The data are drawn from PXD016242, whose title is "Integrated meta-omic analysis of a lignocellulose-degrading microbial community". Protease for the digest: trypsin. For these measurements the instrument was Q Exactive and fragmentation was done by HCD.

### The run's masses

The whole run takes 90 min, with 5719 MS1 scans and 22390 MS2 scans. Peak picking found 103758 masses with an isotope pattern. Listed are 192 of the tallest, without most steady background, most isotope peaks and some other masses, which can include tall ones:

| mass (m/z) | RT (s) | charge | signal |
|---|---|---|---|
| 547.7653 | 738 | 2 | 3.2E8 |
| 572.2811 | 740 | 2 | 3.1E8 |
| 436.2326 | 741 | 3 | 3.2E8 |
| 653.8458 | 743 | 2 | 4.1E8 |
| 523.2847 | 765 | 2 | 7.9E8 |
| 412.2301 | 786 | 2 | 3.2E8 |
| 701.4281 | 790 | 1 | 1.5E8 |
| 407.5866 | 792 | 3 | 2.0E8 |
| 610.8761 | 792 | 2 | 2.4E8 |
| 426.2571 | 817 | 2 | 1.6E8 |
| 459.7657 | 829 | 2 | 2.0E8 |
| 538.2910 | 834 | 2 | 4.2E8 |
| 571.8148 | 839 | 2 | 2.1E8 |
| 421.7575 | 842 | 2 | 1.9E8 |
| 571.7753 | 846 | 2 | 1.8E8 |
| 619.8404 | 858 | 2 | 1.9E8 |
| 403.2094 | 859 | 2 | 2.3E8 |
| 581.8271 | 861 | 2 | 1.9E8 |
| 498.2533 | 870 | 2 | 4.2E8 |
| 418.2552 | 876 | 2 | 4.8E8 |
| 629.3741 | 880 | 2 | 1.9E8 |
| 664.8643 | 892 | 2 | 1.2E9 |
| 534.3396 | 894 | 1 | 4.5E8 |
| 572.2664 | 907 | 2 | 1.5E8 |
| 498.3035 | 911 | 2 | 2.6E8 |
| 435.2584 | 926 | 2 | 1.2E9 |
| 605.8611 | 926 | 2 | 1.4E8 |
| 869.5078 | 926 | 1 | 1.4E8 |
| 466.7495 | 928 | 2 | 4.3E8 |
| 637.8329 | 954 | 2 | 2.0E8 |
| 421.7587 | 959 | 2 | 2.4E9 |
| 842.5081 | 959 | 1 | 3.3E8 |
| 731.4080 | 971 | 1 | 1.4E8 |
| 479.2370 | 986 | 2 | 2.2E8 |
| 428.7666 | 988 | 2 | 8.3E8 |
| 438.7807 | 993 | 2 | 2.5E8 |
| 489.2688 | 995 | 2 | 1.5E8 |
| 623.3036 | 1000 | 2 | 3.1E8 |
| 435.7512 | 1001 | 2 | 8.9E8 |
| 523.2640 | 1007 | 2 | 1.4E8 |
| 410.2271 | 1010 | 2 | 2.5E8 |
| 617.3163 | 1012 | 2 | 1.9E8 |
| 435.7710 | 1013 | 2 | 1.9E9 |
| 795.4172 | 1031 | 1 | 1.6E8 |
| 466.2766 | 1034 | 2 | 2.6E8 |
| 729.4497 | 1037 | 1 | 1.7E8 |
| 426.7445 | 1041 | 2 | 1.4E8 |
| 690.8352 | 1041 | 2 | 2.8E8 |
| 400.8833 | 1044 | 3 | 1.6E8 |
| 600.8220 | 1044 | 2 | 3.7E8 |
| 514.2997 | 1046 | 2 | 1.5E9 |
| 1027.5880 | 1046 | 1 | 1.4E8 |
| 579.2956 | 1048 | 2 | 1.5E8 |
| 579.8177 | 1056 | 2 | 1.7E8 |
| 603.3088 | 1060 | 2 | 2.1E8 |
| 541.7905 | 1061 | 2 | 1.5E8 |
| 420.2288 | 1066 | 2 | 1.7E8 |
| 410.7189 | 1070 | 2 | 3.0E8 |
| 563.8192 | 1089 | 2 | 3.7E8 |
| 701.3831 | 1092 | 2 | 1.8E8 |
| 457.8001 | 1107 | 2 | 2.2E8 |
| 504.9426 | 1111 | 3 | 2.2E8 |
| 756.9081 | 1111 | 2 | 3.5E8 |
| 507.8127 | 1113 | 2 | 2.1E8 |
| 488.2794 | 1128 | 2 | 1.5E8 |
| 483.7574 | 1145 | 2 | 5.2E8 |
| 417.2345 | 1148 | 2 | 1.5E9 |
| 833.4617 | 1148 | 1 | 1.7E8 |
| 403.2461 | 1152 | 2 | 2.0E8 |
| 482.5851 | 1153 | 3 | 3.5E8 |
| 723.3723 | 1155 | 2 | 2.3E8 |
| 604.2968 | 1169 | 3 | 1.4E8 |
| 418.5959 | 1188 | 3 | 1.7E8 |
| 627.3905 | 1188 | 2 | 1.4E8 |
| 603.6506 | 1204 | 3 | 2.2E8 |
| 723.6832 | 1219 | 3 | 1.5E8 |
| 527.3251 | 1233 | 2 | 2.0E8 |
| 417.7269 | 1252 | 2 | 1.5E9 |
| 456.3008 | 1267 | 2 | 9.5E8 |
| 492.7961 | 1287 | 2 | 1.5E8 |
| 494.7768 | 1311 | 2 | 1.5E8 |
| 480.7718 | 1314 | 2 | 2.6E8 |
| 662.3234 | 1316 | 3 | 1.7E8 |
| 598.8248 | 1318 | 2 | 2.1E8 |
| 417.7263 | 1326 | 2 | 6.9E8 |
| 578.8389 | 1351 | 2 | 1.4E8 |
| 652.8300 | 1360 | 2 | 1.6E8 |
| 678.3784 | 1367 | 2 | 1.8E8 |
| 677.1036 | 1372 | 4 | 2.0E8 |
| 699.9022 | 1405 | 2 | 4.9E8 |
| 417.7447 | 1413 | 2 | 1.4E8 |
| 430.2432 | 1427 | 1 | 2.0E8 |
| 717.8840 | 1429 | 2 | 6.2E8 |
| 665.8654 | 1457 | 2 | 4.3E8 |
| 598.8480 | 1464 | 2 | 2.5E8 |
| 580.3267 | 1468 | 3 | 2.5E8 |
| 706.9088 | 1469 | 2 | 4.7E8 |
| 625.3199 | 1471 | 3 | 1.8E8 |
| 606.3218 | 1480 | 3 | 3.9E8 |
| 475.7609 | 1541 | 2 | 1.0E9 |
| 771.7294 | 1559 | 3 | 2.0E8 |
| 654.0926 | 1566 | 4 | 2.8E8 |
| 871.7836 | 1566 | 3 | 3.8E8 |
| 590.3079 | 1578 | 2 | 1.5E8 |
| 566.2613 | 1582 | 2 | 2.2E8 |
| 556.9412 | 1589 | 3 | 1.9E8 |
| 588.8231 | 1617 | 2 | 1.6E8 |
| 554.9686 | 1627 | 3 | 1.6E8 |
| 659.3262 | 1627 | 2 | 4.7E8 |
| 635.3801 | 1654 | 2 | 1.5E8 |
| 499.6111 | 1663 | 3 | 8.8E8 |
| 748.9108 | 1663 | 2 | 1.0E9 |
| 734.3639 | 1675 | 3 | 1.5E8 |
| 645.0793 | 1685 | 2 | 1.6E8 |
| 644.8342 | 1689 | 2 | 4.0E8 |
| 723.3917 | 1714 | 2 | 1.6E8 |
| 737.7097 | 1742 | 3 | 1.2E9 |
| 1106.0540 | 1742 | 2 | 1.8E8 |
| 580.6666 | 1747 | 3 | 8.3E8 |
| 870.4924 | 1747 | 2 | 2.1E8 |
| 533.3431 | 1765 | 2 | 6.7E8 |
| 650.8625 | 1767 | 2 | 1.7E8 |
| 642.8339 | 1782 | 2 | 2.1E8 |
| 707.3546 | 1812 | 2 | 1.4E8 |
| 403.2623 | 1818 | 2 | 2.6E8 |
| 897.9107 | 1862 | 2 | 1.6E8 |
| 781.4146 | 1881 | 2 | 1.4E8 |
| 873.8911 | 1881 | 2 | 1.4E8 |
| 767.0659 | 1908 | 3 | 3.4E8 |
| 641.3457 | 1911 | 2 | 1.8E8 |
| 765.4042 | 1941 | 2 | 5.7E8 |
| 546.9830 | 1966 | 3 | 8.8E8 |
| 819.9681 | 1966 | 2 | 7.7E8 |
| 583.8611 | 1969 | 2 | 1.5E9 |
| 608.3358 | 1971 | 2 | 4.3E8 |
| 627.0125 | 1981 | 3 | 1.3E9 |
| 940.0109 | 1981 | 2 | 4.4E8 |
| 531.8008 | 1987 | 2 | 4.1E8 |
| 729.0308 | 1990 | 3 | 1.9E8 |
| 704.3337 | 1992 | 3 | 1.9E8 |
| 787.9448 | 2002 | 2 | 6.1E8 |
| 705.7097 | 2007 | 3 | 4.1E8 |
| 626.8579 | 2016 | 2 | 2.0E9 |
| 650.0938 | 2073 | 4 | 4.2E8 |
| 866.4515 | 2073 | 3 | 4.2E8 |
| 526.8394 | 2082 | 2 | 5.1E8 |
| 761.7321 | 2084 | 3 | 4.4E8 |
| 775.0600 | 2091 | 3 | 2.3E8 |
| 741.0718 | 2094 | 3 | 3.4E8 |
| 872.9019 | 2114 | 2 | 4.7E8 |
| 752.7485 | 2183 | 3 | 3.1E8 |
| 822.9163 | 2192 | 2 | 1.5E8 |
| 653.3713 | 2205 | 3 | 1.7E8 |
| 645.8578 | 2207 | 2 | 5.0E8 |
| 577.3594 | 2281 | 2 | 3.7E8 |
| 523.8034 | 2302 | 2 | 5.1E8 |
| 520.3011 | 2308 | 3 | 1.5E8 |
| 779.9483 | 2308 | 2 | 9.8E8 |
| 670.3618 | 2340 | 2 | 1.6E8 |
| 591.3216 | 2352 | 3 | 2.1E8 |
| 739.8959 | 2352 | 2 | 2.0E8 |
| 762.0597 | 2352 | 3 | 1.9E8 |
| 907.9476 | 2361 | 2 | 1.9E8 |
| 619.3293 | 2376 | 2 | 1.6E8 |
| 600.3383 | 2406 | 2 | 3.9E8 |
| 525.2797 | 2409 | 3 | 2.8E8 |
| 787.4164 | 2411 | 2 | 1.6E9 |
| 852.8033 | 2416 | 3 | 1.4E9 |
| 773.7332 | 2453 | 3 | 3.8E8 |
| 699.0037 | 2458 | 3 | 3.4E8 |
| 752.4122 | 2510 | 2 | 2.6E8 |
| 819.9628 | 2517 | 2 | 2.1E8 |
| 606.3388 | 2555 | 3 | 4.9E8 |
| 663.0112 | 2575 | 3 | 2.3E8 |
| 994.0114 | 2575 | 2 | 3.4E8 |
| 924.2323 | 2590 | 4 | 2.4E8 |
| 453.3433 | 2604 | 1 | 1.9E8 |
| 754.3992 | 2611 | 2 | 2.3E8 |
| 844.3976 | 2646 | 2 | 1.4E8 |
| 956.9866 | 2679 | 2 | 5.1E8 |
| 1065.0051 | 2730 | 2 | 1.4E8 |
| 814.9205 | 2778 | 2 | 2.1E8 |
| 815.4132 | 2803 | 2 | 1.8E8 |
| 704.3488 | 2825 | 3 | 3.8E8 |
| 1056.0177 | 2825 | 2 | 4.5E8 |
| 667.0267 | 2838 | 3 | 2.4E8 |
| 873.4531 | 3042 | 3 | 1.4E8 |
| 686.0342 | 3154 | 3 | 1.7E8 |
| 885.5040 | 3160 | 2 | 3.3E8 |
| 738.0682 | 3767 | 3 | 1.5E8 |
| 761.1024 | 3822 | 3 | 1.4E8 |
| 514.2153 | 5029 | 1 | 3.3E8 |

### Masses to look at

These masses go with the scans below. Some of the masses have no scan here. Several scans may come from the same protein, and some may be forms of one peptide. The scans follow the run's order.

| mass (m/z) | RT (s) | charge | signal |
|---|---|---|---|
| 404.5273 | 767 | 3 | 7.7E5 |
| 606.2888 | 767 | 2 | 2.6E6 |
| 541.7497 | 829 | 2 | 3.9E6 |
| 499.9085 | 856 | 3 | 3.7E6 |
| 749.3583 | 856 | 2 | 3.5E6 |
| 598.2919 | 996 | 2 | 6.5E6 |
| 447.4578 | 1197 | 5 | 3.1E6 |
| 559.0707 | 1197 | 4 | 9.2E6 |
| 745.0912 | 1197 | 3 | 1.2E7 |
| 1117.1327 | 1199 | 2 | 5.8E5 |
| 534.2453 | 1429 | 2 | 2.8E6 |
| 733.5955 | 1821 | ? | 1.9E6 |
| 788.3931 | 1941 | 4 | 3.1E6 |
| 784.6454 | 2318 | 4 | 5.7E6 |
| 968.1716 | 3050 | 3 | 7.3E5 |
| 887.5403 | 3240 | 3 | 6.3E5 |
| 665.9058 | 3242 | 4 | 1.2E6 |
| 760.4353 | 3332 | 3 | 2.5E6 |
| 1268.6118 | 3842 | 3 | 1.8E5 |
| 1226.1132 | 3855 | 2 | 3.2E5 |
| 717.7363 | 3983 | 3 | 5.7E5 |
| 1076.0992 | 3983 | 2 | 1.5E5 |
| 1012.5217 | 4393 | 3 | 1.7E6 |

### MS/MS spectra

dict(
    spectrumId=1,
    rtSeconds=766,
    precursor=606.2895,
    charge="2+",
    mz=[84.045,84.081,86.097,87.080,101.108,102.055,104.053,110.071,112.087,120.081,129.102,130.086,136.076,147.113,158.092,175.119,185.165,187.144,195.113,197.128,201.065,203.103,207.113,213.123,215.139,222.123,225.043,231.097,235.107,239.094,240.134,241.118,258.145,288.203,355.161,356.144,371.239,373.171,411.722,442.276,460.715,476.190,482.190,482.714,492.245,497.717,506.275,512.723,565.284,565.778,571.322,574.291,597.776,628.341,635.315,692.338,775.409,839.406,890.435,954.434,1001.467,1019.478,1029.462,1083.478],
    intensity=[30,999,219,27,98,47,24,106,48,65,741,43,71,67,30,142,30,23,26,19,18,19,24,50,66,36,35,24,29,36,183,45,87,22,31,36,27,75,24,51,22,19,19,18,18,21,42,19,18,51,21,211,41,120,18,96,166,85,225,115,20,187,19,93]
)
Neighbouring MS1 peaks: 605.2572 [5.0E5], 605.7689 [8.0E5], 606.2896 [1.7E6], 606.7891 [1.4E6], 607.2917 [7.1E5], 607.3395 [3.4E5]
Identified fragments: 175.119 = y1 +R; 288.203 = y2 +L; 506.275 = y4 +AM(ox); 635.315 = y5 +E; 692.338 = y6 +G; 839.406 = y7 +F; 954.434 = y8 +D; 1083.478 = y9 +E; 258.145 = b2 +KE; 373.171 = b3 +D; 158.092 = y1-NH3; 371.239 = y3-CH4SO; 442.276 = y4-CH4SO; 571.322 = y5-CH4SO; 628.341 = y6-CH4SO; 775.409 = y7-CH4SO; 890.435 = y8-CH4SO; 1019.478 = y9-CH4SO; 240.134 = b2-H2O; 241.118 = b2-NH3; 355.161 = b3-H2O; 356.144 = b3-NH3; 101.108 = a1; 574.291 = p-CH4SO^2; 597.776 = p-NH3^2; 84.045 = imm(E-H2O); 84.081 = imm(K-NH3); 86.097 = imm(L/I); 102.055 = imm(E); 104.053 = imm(M); 112.087 = imm(R-NH3); 120.081 = imm(F)
First choice: KEDFGEAM(ox)LR, confident, 99%
From: Alcohol dehydrogenase GroES domain protein (Cthe_0388, A3DCE7, Acetivibrio thermocellus)

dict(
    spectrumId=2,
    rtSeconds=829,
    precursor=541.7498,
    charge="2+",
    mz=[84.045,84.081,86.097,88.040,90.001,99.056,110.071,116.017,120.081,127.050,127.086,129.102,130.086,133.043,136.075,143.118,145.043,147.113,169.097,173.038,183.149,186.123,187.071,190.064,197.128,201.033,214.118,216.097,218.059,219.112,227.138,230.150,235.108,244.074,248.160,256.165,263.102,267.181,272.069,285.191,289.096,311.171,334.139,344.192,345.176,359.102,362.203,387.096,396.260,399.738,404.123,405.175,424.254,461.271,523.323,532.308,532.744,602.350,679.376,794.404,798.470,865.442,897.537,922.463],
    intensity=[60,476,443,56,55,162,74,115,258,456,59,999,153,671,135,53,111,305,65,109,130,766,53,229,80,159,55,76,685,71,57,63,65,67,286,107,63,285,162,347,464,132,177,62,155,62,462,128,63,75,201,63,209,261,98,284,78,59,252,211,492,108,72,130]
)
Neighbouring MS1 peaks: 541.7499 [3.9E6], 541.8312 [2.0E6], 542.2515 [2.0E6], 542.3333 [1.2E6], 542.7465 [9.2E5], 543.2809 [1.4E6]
Identified fragments: 147.113 = y1 +K; 248.160 = y2 +T; 362.203 = y3 +N; 461.271 = y4 +V; 532.308 = y5 +A; 679.376 = y6 +F; 794.404 = y7 +D; 865.442 = y8 +A; 922.463 = y9 +G; 218.059 = b2 +C(cam)G; 289.096 = b3 +A; 404.123 = b4 +D; 129.102 = y1-H2O; 130.086 = y1-NH3; 230.150 = y2-H2O; 344.192 = y3-H2O; 345.176 = y3-NH3; 133.043 = a1; 190.064 = a2; 532.744 = p-H2O^2; 186.123 = int(VN-CO); 187.071 = int(AD); 214.118 = int(VN); 216.097 = int(NT); 219.112 = int(FA); 235.108 = int(DF-CO); 263.102 = int(DF); 334.139 = int(ADF); 405.175 = int(ADFA); 84.081 = imm(K-NH3); 88.040 = imm(D); 120.081 = imm(F)
First choice: C(cam)GADFAVNTK, confident, 99%
From: Alcohol dehydrogenase GroES domain protein (Cthe_0388, A3DCE7, Acetivibrio thermocellus)

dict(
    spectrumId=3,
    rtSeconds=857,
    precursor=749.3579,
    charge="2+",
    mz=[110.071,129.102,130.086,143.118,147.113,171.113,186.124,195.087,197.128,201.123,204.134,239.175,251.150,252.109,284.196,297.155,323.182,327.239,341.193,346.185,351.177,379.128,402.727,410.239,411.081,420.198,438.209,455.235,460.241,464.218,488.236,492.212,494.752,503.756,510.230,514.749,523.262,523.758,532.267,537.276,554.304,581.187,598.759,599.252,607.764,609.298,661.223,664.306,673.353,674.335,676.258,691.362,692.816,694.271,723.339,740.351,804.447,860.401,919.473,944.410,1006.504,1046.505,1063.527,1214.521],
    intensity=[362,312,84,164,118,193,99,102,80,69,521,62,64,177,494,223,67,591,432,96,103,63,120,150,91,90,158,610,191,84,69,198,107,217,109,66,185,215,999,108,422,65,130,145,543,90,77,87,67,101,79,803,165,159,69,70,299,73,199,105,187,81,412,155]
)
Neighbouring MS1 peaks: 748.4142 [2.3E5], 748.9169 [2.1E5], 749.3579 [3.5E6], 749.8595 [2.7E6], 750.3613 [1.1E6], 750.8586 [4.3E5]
Identified fragments: 147.113 = y1 +K; 204.134 = y2 +G; 341.193 = y3 +H; 455.235 = y4 +N; 554.304 = y5 +V; 691.362 = y6 +H; 804.447 = y7 +I; 402.727 = y7^2; 919.473 = y8 +D; 460.241 = y8^2; 1006.504 = y9 +S; 503.756 = y9^2; 1063.527 = y10 +G; 532.267 = y10^2; 1214.521 = y11 +C(triox); 607.764 = y11^2; 664.306 = y12^2 +I; 692.816 = y13^2 +G; 171.113 = b2 +IG; 284.196 = b3 +I; 492.212 = b5 +C(triox)G; 694.271 = b7 +SD; 944.410 = b9 +IH; 129.102 = y1-H2O; 130.086 = y1-NH3; 186.124 = y2-H2O; 323.182 = y3-H2O; 438.209 = y4-NH3; 537.276 = y5-NH3; 674.335 = y6-NH3; 494.752 = y9-H2O^2; 1046.505 = y10-NH3; 523.262 = y10-H2O^2; 523.758 = y10-NH3^2; 598.759 = y11-H2O^2; 599.252 = y11-NH3^2; 676.258 = b7-H2O; 143.118 = a2; 464.218 = a5; 740.351 = p-H2O^2; 195.087 = int(HG); 251.150 = int(IH); 252.109 = int(NH); 351.177 = int(HVN); 379.128 = int(GIC(triox)G); 411.081 = int(C(triox)GSD); 488.236 = int(HVNH); 110.071 = imm(H)
First choice: IGIC(triox)GSDIHVNHGK, probable, 90%
From: Alcohol dehydrogenase GroES domain protein (Cthe_0388, A3DCE7, Acetivibrio thermocellus)

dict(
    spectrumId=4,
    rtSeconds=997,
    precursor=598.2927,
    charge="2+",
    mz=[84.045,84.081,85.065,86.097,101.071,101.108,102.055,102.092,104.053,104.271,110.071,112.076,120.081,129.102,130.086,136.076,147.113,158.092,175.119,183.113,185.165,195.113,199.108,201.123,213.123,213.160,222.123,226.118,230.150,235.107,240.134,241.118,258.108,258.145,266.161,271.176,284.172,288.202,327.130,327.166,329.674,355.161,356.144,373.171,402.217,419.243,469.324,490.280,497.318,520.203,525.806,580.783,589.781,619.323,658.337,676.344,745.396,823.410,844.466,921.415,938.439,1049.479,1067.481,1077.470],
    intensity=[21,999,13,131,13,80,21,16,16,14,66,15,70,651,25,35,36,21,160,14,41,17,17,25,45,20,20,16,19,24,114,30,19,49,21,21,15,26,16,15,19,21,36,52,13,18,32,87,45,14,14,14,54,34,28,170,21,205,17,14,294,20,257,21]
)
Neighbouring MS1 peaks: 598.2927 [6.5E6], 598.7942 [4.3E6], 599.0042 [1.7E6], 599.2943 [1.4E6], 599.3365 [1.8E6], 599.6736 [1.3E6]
Compared with scan 1, the neutral mass is about 15.99 Da lighter. Shared peaks include that scan's b2, b3, y1 and y2. Shifted by that mass: scan 1's y4 to 490.280, y5 to 619.323, y6 to 676.344, y7 to 823.410, y8 to 938.439.
Identified fragments: 175.119 = y1 +R; 288.202 = y2 +L; 419.243 = y3 +M; 490.280 = y4 +A; 619.323 = y5 +E; 676.344 = y6 +G; 823.410 = y7 +F; 938.439 = y8 +D; 1067.481 = y9 +E; 258.145 = b2 +KE; 373.171 = b3 +D; 158.092 = y1-NH3; 271.176 = y2-NH3; 402.217 = y3-NH3; 658.337 = y6-H2O; 329.674 = y6-H2O^2; 921.415 = y8-NH3; 1049.479 = y9-H2O; 240.134 = b2-H2O; 241.118 = b2-NH3; 355.161 = b3-H2O; 356.144 = b3-NH3; 101.108 = a1; 230.150 = a2; 589.781 = p-NH3^2; 258.108 = int(GEA); 84.045 = imm(E-H2O); 84.081 = imm(K-NH3); 86.097 = imm(L/I); 102.055 = imm(E); 104.053 = imm(M); 120.081 = imm(F)
First choice: KEDFGEAMLR, confident, 99%
From: Alcohol dehydrogenase GroES domain protein (Cthe_0388, A3DCE7, Acetivibrio thermocellus)

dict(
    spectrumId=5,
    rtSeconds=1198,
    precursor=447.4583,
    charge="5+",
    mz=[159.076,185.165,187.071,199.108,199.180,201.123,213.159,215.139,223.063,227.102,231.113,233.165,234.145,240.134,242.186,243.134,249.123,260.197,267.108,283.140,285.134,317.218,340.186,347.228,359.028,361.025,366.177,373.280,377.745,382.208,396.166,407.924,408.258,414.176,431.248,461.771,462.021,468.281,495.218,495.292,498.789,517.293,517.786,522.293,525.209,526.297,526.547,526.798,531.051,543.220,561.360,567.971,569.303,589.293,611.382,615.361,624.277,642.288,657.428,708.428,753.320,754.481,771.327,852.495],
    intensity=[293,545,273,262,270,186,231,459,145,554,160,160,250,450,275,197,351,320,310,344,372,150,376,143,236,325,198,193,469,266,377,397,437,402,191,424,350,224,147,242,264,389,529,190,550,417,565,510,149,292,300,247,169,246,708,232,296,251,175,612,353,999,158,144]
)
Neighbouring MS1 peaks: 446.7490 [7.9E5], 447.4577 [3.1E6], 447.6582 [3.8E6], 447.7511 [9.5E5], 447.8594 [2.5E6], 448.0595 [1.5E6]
Identified fragments: 260.197 = y2 +IK; 373.280 = y3 +L; 657.428 = y6 +GQV; 754.481 = y7 +P; 377.745 = y7^2; 611.382 = y11^2; 407.924 = y11^3; 615.361 = y16^3; 243.134 = b2 +IE; 242.186 = y2-H2O; 215.139 = a2; 283.140 = int(PGQ); 340.186 = int(PEL); 366.177 = int(HEV); 382.208 = int(PGQV); 396.166 = int(EFH-H2O); 414.176 = int(EFH); 468.281 = int(KPEL); 495.218 = int(HEVE); 495.292 = int(PGQVL); 543.220 = int(EFHE); 408.258 = y11^3 iso1
First choice: IEFHEVEKPELKPGQVLIK, probable, 90%
From: Alcohol dehydrogenase GroES domain protein (Cthe_0388, A3DCE7, Acetivibrio thermocellus)

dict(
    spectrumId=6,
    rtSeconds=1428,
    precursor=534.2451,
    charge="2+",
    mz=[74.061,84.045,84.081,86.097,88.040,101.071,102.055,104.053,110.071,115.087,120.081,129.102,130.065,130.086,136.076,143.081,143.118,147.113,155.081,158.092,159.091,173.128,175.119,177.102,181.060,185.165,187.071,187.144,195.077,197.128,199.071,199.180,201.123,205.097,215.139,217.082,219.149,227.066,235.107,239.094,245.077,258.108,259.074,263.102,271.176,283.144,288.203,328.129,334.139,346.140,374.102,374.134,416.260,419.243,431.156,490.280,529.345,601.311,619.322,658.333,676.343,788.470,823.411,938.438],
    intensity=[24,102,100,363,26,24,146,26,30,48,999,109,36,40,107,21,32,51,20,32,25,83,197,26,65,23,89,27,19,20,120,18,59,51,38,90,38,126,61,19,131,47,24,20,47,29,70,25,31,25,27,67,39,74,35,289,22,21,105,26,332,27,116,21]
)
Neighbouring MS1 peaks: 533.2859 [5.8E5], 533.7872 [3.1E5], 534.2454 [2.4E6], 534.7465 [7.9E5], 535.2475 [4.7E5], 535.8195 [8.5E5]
Compared with scan 4, the neutral mass is about 128.10 Da lighter. Shared peaks include that scan's y1, y2, y3, y4, y5, y6, y7 and y8. Shifted by that mass: scan 4's b3 to 245.077 (b2 here).
Identified fragments: 175.119 = y1 +R; 288.203 = y2 +L; 419.243 = y3 +M; 490.280 = y4 +A; 619.322 = y5 +E; 676.343 = y6 +G; 823.411 = y7 +F; 938.438 = y8 +D; 245.077 = b2 +ED; 158.092 = y1-NH3; 271.176 = y2-NH3; 601.311 = y5-H2O; 658.333 = y6-H2O; 227.066 = b2-H2O; 374.134 = b3-H2O; 431.156 = b4-H2O; 102.055 = a1; 217.082 = a2; 177.102 = int(FG-CO); 187.071 = int(GE); 205.097 = int(FG); 235.107 = int(DF-CO); 258.108 = int(GEA); 263.102 = int(DF); 334.139 = int(FGE); 84.045 = imm(E-H2O); 86.097 = imm(L/I); 88.040 = imm(D); 104.053 = imm(M); 120.081 = imm(F)
First choice: EDFGEAMLR, confident, 99%
From: Alcohol dehydrogenase GroES domain protein (Cthe_0388, A3DCE7, Acetivibrio thermocellus)

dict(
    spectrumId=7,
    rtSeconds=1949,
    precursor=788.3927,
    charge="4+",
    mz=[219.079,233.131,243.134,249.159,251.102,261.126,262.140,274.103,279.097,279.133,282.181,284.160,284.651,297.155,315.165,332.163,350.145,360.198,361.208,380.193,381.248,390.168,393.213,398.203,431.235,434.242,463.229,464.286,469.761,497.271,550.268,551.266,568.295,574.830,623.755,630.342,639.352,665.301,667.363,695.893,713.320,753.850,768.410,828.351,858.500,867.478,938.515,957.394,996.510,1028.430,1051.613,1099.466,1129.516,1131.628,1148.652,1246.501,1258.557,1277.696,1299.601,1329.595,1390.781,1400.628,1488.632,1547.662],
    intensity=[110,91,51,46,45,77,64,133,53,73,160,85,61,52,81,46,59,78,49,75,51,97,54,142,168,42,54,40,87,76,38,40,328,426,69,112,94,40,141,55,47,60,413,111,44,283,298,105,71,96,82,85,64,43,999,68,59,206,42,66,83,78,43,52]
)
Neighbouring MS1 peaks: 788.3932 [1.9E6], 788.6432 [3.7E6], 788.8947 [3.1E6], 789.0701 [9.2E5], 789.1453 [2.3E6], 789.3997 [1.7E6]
Identified fragments: 360.198 = y3 +ANR; 431.235 = y4 +A; 568.295 = y5 +H; 284.651 = y5^2; 667.363 = y6 +V; 768.410 = y7 +T; 867.478 = y8 +V; 434.242 = y8^2; 938.515 = y9 +A; 469.761 = y9^2; 1148.652 = y11 +PL; 574.830 = y11^2; 1277.696 = y12 +E; 639.352 = y12^2; 1390.781 = y13 +I; 695.893 = y13^2; 315.165 = b3 +NVT; 551.266 = y5-NH3; 1131.628 = y11-NH3; 630.342 = y12-H2O^2; 297.155 = b3-H2O; 398.203 = b4-H2O; 497.271 = b5-H2O; 219.079 = int(AM(ox)); 233.131 = int(M(ox)I-CO); 243.134 = int(IE); 251.102 = int(SY); 261.126 = int(M(ox)I); 279.097 = int(YD); 282.181 = int(PLA); 332.163 = int(AM(ox)I); 350.145 = int(PDH); 381.248 = int(PLAV); 390.168 = int(M(ox)IE); 463.229 = int(PDHL); 713.320 = int(PDHLSY)
First choice: NVTTVPDHLSYDEAAM(ox)IEPLAVTVHAANR, probable, 90%
From: Alcohol dehydrogenase GroES domain protein (Cthe_0388, A3DCE7, Acetivibrio thermocellus)

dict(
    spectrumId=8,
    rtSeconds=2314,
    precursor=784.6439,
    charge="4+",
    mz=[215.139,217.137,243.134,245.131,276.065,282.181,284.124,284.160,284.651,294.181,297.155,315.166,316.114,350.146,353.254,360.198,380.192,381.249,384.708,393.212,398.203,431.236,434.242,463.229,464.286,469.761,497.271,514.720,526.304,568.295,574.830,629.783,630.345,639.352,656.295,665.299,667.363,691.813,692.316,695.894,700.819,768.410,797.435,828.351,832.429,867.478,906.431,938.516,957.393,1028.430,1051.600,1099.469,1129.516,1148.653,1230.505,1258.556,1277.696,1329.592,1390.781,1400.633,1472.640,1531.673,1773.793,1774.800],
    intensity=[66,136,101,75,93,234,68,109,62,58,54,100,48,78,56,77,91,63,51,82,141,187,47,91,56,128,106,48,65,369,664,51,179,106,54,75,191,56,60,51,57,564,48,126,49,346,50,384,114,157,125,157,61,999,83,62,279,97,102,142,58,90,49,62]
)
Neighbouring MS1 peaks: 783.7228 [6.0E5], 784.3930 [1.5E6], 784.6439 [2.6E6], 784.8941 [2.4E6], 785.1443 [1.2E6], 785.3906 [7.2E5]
Identified fragments: 360.198 = y3 +ANR; 431.236 = y4 +A; 568.295 = y5 +H; 284.651 = y5^2; 667.363 = y6 +V; 768.410 = y7 +T; 384.708 = y7^2; 867.478 = y8 +V; 434.242 = y8^2; 938.516 = y9 +A; 469.761 = y9^2; 1051.600 = y10 +L; 526.304 = y10^2; 1148.653 = y11 +P; 574.830 = y11^2; 1277.696 = y12 +E; 639.352 = y12^2; 1390.781 = y13 +I; 695.894 = y13^2; 315.166 = b3 +NVT; 630.345 = y12-H2O^2; 297.155 = b3-H2O; 398.203 = b4-H2O; 497.271 = b5-H2O; 215.139 = int(IE-CO); 217.137 = int(MI-CO); 243.134 = int(IE); 245.131 = int(MI); 282.181 = int(PLA); 316.114 = int(DEA); 350.146 = int(PDH); 381.249 = int(PLAV); 463.229 = int(PDHL)
First choice: NVTTVPDHLSYDEAAMIEPLAVTVHAANR at M+1, probable, 90%
From: Alcohol dehydrogenase GroES domain protein (Cthe_0388, A3DCE7, Acetivibrio thermocellus)

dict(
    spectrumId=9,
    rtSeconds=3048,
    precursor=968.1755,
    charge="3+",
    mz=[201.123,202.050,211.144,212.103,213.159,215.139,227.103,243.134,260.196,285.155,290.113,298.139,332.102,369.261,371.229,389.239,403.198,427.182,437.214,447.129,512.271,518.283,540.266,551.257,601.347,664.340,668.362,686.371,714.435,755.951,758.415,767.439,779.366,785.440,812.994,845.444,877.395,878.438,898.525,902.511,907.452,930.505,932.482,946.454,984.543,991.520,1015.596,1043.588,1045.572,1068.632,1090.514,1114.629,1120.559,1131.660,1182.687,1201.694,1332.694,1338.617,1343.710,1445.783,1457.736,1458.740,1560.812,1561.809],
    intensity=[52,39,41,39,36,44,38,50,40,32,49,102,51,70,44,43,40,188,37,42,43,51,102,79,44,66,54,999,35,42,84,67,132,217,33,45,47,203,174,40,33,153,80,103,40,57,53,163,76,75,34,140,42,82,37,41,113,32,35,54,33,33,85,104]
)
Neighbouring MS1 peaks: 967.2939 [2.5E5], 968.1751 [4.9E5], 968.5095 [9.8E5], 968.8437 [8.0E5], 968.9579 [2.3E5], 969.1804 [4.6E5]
Identified fragments: no ion series assigned
First choice: unknown

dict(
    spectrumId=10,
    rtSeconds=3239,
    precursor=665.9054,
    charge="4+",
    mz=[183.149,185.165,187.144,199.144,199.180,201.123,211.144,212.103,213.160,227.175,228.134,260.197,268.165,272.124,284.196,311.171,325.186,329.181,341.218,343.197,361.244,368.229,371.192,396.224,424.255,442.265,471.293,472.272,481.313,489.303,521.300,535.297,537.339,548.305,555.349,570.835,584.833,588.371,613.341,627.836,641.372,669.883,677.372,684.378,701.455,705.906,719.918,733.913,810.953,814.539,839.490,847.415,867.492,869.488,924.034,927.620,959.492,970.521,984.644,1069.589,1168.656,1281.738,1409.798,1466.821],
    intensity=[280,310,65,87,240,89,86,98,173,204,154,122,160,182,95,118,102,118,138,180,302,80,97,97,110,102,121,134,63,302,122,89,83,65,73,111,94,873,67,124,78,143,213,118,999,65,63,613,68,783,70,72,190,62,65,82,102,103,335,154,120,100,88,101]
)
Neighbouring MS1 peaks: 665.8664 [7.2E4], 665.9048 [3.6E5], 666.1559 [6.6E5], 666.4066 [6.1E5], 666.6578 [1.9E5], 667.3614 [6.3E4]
Identified fragments: 260.197 = y2 +LK; 361.244 = y3 +T; 489.303 = y4 +Q; 588.371 = y5 +V; 701.455 = y6 +L; 814.539 = y7 +L; 927.620 = y8 +I; 984.644 = y9 +G; 272.124 = b3 +VGD; 371.192 = b4 +V; 970.521 = b9; 1069.589 = b10 +V; 535.297 = b10^2; 1168.656 = b11 +V; 584.833 = b11^2; 1281.738 = b12 +I; 641.372 = b12^2; 669.883 = b13^2 +G; 1409.798 = b14 +A; 1466.821 = b15 +G; 733.913 = b15^2; 867.492 = b18^2 +PIG; 924.034 = b19^2 +I; 471.293 = y4-H2O; 472.272 = y4-NH3; 343.197 = a4; 183.149 = int(PI-CO); 185.165 = int(IV-CO); 199.144 = int(VV); 199.180 = int(IL-CO); 211.144 = int(PI); 213.160 = int(IV); 227.175 = int(IL); 228.134 = int(VQ); 268.165 = int(GPI); 284.196 = int(IGI); 311.171 = int(VQT-H2O); 325.186 = int(GPIG); 329.181 = int(VQT); 341.218 = int(LVQ); 442.265 = int(LVQT)
First choice: VGDVKDKDIVVIGAGPIGILLVQTLK, confident, 99%
From: Alcohol dehydrogenase GroES domain protein (Cthe_0388, A3DCE7, Acetivibrio thermocellus)

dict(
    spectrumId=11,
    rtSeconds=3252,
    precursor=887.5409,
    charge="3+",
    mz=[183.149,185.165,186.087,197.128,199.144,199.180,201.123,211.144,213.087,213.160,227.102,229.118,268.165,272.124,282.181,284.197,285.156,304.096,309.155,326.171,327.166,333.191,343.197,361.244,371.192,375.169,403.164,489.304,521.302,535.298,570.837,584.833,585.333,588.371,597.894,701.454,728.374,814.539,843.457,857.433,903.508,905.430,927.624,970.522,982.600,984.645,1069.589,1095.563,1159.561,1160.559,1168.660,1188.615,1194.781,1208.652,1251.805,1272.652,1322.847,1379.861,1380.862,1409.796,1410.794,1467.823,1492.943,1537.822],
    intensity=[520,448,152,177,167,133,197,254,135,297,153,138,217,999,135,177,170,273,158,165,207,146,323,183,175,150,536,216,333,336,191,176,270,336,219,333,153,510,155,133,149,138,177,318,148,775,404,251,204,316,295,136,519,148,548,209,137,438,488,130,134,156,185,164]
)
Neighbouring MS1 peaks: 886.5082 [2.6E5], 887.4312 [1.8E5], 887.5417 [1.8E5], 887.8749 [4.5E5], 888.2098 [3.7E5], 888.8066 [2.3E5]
Same neutral mass as scan 10, at another charge and at about the same time. The peaks in common include that scan's b14, y3, y4, y5, y6, y7, y8 and y9.
Identified fragments: 361.244 = y3 +TLK; 489.304 = y4 +Q; 588.371 = y5 +V; 701.454 = y6 +L; 814.539 = y7 +L; 927.624 = y8 +I; 984.645 = y9 +G; 1194.781 = y11 +PI; 597.894 = y11^2; 1251.805 = y12 +G; 1322.847 = y13 +A; 1379.861 = y14 +G; 1492.943 = y15 +I; 272.124 = b3 +VGD; 371.192 = b4 +V; 857.433 = b8; 970.522 = b9 +I; 1069.589 = b10 +V; 535.298 = b10^2; 1168.660 = b11 +V; 584.833 = b11^2; 1409.796 = b14 +IGA; 343.197 = a4; 183.149 = int(PI-CO); 185.165 = int(IV-CO); 186.087 = int(GAG); 199.144 = int(VV); 201.123 = int(DI-CO); 211.144 = int(PI); 213.160 = int(IV); 229.118 = int(DI); 268.165 = int(GPI); 284.197 = int(IGI); 1380.862 = y14 iso1; 1410.794 = b14 iso1
First choice: VGDVKDKDIVVIGAGPIGILLVQTLK, confident, 99%
From: Alcohol dehydrogenase GroES domain protein (Cthe_0388, A3DCE7, Acetivibrio thermocellus)

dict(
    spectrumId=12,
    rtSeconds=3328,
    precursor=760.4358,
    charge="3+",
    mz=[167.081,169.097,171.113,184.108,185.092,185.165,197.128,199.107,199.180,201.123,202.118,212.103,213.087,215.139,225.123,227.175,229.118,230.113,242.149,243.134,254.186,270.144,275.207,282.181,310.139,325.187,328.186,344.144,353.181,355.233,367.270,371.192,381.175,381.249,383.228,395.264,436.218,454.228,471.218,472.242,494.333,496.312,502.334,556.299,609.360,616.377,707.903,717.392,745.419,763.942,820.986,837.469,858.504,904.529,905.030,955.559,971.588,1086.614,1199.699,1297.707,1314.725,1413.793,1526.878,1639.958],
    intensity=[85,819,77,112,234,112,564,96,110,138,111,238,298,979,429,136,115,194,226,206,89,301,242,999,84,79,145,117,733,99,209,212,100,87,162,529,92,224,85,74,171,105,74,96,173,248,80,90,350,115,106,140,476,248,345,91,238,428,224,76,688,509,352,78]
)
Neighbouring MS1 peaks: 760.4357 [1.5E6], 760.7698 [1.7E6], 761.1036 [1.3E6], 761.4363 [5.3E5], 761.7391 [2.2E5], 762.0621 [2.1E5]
Identified fragments: 275.207 = y2 +KK; 502.334 = y4 +NI; 616.377 = y5 +N; 745.419 = y6 +E; 858.504 = y7 +L; 971.588 = y8 +I; 1086.614 = y9 +D; 1199.699 = y10 +L; 1314.725 = y11 +D; 1413.793 = y12 +V; 1526.878 = y13 +L; 763.942 = y13^2; 1639.958 = y14 +I; 904.529 = y16^2 +PA; 243.134 = b2 +EL; 371.192 = b3 +Q; 472.242 = b4 +T; 1297.707 = y11-NH3; 225.123 = b2-H2O; 353.181 = b3-H2O; 454.228 = b4-H2O; 215.139 = a2; 169.097 = int(PA); 171.113 = int(TP-CO); 199.107 = int(TP); 199.180 = int(IL-CO); 201.123 = int(DL-CO); 202.118 = int(QT-CO); 212.103 = int(QT-H2O); 227.175 = int(IL); 229.118 = int(DL); 230.113 = int(QT); 242.149 = int(LQ); 270.144 = int(TPA); 282.181 = int(PAI); 328.186 = int(LVD); 344.144 = int(DLD); 383.228 = int(TPAI); 395.264 = int(PAIL); 471.218 = int(LENN); 494.333 = int(PAILV); 609.360 = int(PAILVD); 905.030 = y16^2 iso1
First choice: ELQTPAILVDLDILENNIKK, confident, 99%
From: Alanine racemase domain protein (TEPIRE1_0050, F4LRJ9, Tepidanaerobacter acetatoxydans)

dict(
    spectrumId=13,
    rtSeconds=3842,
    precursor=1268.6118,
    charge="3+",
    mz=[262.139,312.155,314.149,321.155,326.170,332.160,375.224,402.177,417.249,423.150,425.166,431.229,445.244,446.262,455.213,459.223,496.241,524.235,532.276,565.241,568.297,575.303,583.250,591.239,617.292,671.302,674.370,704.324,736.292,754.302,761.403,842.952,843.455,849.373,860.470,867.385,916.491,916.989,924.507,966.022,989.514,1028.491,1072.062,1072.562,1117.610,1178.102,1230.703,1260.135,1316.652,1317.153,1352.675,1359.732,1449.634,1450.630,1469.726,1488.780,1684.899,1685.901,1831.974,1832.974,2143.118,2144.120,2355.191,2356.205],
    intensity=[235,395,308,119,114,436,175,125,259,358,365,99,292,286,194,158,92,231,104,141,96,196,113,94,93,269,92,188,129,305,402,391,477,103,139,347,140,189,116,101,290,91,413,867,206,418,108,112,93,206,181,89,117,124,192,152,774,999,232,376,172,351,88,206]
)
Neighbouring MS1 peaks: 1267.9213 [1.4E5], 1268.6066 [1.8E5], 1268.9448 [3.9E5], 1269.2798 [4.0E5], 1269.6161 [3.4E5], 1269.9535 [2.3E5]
Identified fragments: 262.139 = y2 +DK; 375.224 = y3 +L; 446.262 = y4 +A; 575.303 = y5 +E; 674.370 = y6 +V; 761.403 = y7 +S; 860.470 = y8 +V; 989.514 = y9 +E; 1117.610 = y10 +K; 1230.703 = y11 +L; 1359.732 = y12 +E; 1488.780 = y13 +E; 1684.899 = y15 +PV; 842.952 = y15^2; 1831.974 = y16 +F; 916.491 = y16^2; 966.022 = y17^2 +V; 2143.118 = y19 +PD; 1072.062 = y19^2; 2355.191 = y21 +PD; 1178.102 = y21^2; 1316.652 = y24^2 +GGY; 423.150 = b4; 754.302 = b7 +PSF; 867.385 = b8 +I; 1449.634 = b14; 736.292 = b7-H2O; 849.373 = b8-H2O; 312.155 = int(PDV); 314.149 = int(PSF-H2O); 326.170 = int(PVE); 332.160 = int(PSF); 425.166 = int(PDPD); 445.244 = int(PSFI); 455.213 = int(PVEE); 459.223 = int(PDVF); 524.235 = int(PDPDV); 532.276 = int(PSFIS); 568.297 = int(PVEEL); 671.302 = int(PDPDVF); 843.455 = y15^2 iso1; 916.989 = y16^2 iso1; 1072.562 = y19^2 iso1; 1317.153 = y24^2 iso1; 1450.630 = b14 iso1; 1685.901 = y15 iso1; 1832.974 = y16 iso1; 2144.120 = y19 iso1; 2356.205 = y21 iso1
First choice: YSGDPSFISFAGGYPDPDVFPVEELKEVSVEALDK, confident, 99%
From: Aminotransferase, class I (COPRO5265_0556, B5Y814, Coprothermobacter proteolyticus)

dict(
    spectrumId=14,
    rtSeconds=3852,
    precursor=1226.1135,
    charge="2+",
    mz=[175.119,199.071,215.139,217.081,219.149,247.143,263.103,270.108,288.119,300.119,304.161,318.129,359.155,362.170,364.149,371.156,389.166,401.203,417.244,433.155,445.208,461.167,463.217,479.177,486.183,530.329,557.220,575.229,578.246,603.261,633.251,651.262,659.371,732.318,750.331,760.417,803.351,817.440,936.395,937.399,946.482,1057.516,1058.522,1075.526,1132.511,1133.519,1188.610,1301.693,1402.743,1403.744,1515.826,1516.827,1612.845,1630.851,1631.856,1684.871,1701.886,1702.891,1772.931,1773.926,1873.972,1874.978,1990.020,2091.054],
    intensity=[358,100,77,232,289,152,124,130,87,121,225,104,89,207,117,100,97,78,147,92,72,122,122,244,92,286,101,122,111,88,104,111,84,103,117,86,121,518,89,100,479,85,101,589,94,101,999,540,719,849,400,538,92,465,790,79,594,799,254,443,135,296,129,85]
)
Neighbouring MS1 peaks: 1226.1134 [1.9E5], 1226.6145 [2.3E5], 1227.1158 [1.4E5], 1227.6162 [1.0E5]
Identified fragments: no ion series assigned
First choice: no confident match

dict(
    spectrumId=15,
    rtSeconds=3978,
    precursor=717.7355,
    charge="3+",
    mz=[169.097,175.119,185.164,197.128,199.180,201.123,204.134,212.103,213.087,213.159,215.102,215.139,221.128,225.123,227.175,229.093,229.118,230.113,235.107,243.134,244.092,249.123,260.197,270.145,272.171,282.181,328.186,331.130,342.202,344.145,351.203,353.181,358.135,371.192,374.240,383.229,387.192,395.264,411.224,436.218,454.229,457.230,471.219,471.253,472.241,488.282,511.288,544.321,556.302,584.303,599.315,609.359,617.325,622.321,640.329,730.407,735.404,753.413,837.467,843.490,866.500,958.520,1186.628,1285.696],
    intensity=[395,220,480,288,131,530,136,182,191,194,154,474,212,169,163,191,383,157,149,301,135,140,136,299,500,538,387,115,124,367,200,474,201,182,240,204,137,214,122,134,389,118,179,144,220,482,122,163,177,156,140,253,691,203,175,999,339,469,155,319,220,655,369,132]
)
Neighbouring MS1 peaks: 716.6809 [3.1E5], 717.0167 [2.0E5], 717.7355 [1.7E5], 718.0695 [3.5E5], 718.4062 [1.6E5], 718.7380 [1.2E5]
Compared with scan 12, the neutral mass is about 128.10 Da lighter. Recurring here: that scan's b2, b3 and b4. Shifted by that mass: that scan's y4 to 374.240 (y3 here), y5 to 488.282 (y4 here), y6 to 617.325 (y5 here), y7 to 730.407 (y6 here), y8 to 843.490 (y7 here).
Identified fragments: 260.197 = y2 +IK; 374.240 = y3 +N; 488.282 = y4 +N; 617.325 = y5 +E; 730.407 = y6 +L; 843.490 = y7 +I; 958.520 = y8 +D; 1186.628 = y10 +DL; 1285.696 = y11 +V; 243.134 = b2 +EL; 371.192 = b3 +Q; 472.241 = b4 +T; 640.329 = b6 +PA; 753.413 = b7 +I; 866.500 = b8 +L; 471.253 = y4-NH3; 599.315 = y5-H2O; 225.123 = b2-H2O; 353.181 = b3-H2O; 454.229 = b4-H2O; 622.321 = b6-H2O; 735.404 = b7-H2O; 215.139 = a2; 169.097 = int(PA); 185.164 = int(LV-CO); 199.180 = int(IL-CO); 201.123 = int(DL-CO); 212.103 = int(QT-H2O); 213.159 = int(LV); 215.102 = int(VD); 227.175 = int(IL); 229.093 = int(NN); 229.118 = int(DL); 230.113 = int(QT); 244.092 = int(EN); 270.145 = int(TPA); 282.181 = int(PAI); 328.186 = int(LVD); 342.202 = int(LDI); 344.145 = int(DLD); 358.135 = int(ENN); 383.229 = int(TPAI); 395.264 = int(PAIL); 457.230 = int(DLDI); 471.219 = int(LENN); 609.359 = int(PAILVD)
First choice: ELQTPAILVDLDILENNIK, confident, 99%
From: Alanine racemase domain protein (TEPIRE1_0050, F4LRJ9, Tepidanaerobacter acetatoxydans)

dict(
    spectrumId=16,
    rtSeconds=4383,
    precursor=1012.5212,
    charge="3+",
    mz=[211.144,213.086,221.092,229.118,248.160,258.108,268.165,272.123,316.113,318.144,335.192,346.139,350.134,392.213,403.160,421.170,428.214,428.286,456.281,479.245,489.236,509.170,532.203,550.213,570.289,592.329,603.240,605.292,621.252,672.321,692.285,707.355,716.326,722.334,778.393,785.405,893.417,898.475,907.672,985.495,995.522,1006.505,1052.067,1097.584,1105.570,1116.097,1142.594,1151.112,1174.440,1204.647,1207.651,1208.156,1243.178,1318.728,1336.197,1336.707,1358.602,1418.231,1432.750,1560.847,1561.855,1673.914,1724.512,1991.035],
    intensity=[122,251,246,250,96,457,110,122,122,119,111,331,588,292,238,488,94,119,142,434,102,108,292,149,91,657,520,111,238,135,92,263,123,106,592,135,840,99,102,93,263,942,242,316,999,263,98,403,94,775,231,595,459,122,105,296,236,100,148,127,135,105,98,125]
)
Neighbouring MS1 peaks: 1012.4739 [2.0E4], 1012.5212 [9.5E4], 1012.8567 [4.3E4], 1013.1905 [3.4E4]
Identified fragments: 248.160 = y2 +TK; 335.192 = y3 +S; 392.213 = y4 +G; 479.245 = y5 +S; 592.329 = y6 +L; 707.355 = y7 +D; 778.393 = y8 +A; 893.417 = y9 +D; 1006.505 = y10 +L; 1105.570 = y11 +V; 1204.647 = y12 +V; 1432.750 = y14 +DI; 1560.847 = y15 +K; 1673.914 = y16 +I; 1336.707 = y26^2; 1418.231 = y27^2 +Y; 421.170 = b4; 550.213 = b5 +E; 621.252 = b6 +A; 1142.594 = y22-H2O^2; 346.139 = b3-H2O; 403.160 = b4-H2O; 532.203 = b5-H2O; 603.240 = b6-H2O; 716.326 = b7-H2O; 221.092 = int(YG); 229.118 = int(DI); 258.108 = int(GEA); 316.113 = int(GEE); 350.134 = int(YGE); 456.281 = int(KDIV); 1561.855 = y15 iso1
First choice: EAYGEALAEIGEEIKDIVVLDADLSGSTK, probable, 90%
From: Putative transketolase C-terminal section (TEPIRE1_1797, F4LWT3, Tepidanaerobacter acetatoxydans)

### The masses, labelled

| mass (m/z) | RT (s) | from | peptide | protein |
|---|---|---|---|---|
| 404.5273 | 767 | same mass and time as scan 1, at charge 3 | KEDFGEAM(ox)LR | Alcohol dehydrogenase GroES domain protein (A3DCE7) |
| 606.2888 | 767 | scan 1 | KEDFGEAM(ox)LR | Alcohol dehydrogenase GroES domain protein (A3DCE7) |
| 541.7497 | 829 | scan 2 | C(cam)GADFAVNTK | Alcohol dehydrogenase GroES domain protein (A3DCE7) |
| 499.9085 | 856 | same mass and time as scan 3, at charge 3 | IGIC(triox)GSDIHVNHGK | Alcohol dehydrogenase GroES domain protein (A3DCE7) |
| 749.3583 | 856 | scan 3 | IGIC(triox)GSDIHVNHGK | Alcohol dehydrogenase GroES domain protein (A3DCE7) |
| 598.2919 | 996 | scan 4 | KEDFGEAMLR | Alcohol dehydrogenase GroES domain protein (A3DCE7) |
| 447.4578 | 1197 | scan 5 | IEFHEVEKPELKPGQVLIK | Alcohol dehydrogenase GroES domain protein (A3DCE7) |
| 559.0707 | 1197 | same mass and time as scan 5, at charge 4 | IEFHEVEKPELKPGQVLIK | Alcohol dehydrogenase GroES domain protein (A3DCE7) |
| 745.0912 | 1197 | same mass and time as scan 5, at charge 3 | IEFHEVEKPELKPGQVLIK | Alcohol dehydrogenase GroES domain protein (A3DCE7) |
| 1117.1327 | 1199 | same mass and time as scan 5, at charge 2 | IEFHEVEKPELKPGQVLIK | Alcohol dehydrogenase GroES domain protein (A3DCE7) |
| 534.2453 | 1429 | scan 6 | EDFGEAMLR | Alcohol dehydrogenase GroES domain protein (A3DCE7) |
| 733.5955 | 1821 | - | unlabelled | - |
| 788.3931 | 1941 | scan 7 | NVTTVPDHLSYDEAAM(ox)IEPLAVTVHAANR | Alcohol dehydrogenase GroES domain protein (A3DCE7) |
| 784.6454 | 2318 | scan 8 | NVTTVPDHLSYDEAAMIEPLAVTVHAANR at M+1 | Alcohol dehydrogenase GroES domain protein (A3DCE7) |
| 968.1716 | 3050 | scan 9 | unlabelled | - |
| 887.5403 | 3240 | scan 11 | VGDVKDKDIVVIGAGPIGILLVQTLK | Alcohol dehydrogenase GroES domain protein (A3DCE7) |
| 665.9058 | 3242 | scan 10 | VGDVKDKDIVVIGAGPIGILLVQTLK | Alcohol dehydrogenase GroES domain protein (A3DCE7) |
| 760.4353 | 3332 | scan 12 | ELQTPAILVDLDILENNIKK | Alanine racemase domain protein (F4LRJ9) |
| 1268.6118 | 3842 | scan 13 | YSGDPSFISFAGGYPDPDVFPVEELKEVSVEALDK | Aminotransferase, class I (B5Y814) |
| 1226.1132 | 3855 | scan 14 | unlabelled | - |
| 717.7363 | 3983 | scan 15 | ELQTPAILVDLDILENNIK | Alanine racemase domain protein (F4LRJ9) |
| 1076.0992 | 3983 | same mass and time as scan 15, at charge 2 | ELQTPAILVDLDILENNIK | Alanine racemase domain protein (F4LRJ9) |
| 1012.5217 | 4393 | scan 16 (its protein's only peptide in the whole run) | EAYGEALAEIGEEIKDIVVLDADLSGSTK | Putative transketolase C-terminal section (F4LWT3) (rests on one peptide) |

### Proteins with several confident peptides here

- Scans 1, 2, 3, 4, 5, 6, 7, 8, 10 and 11: 7 peptides of Alcohol dehydrogenase GroES domain protein (Cthe_0388, A3DCE7, Acetivibrio thermocellus). These scans cover residues 12-30, 34-47, 127-181 and 204-223 of its 344 residues.
- Scans 12 and 15: 2 peptides of Alanine racemase domain protein (TEPIRE1_0050, F4LRJ9, Tepidanaerobacter acetatoxydans). These scans cover residues 5-24 of its 371 residues.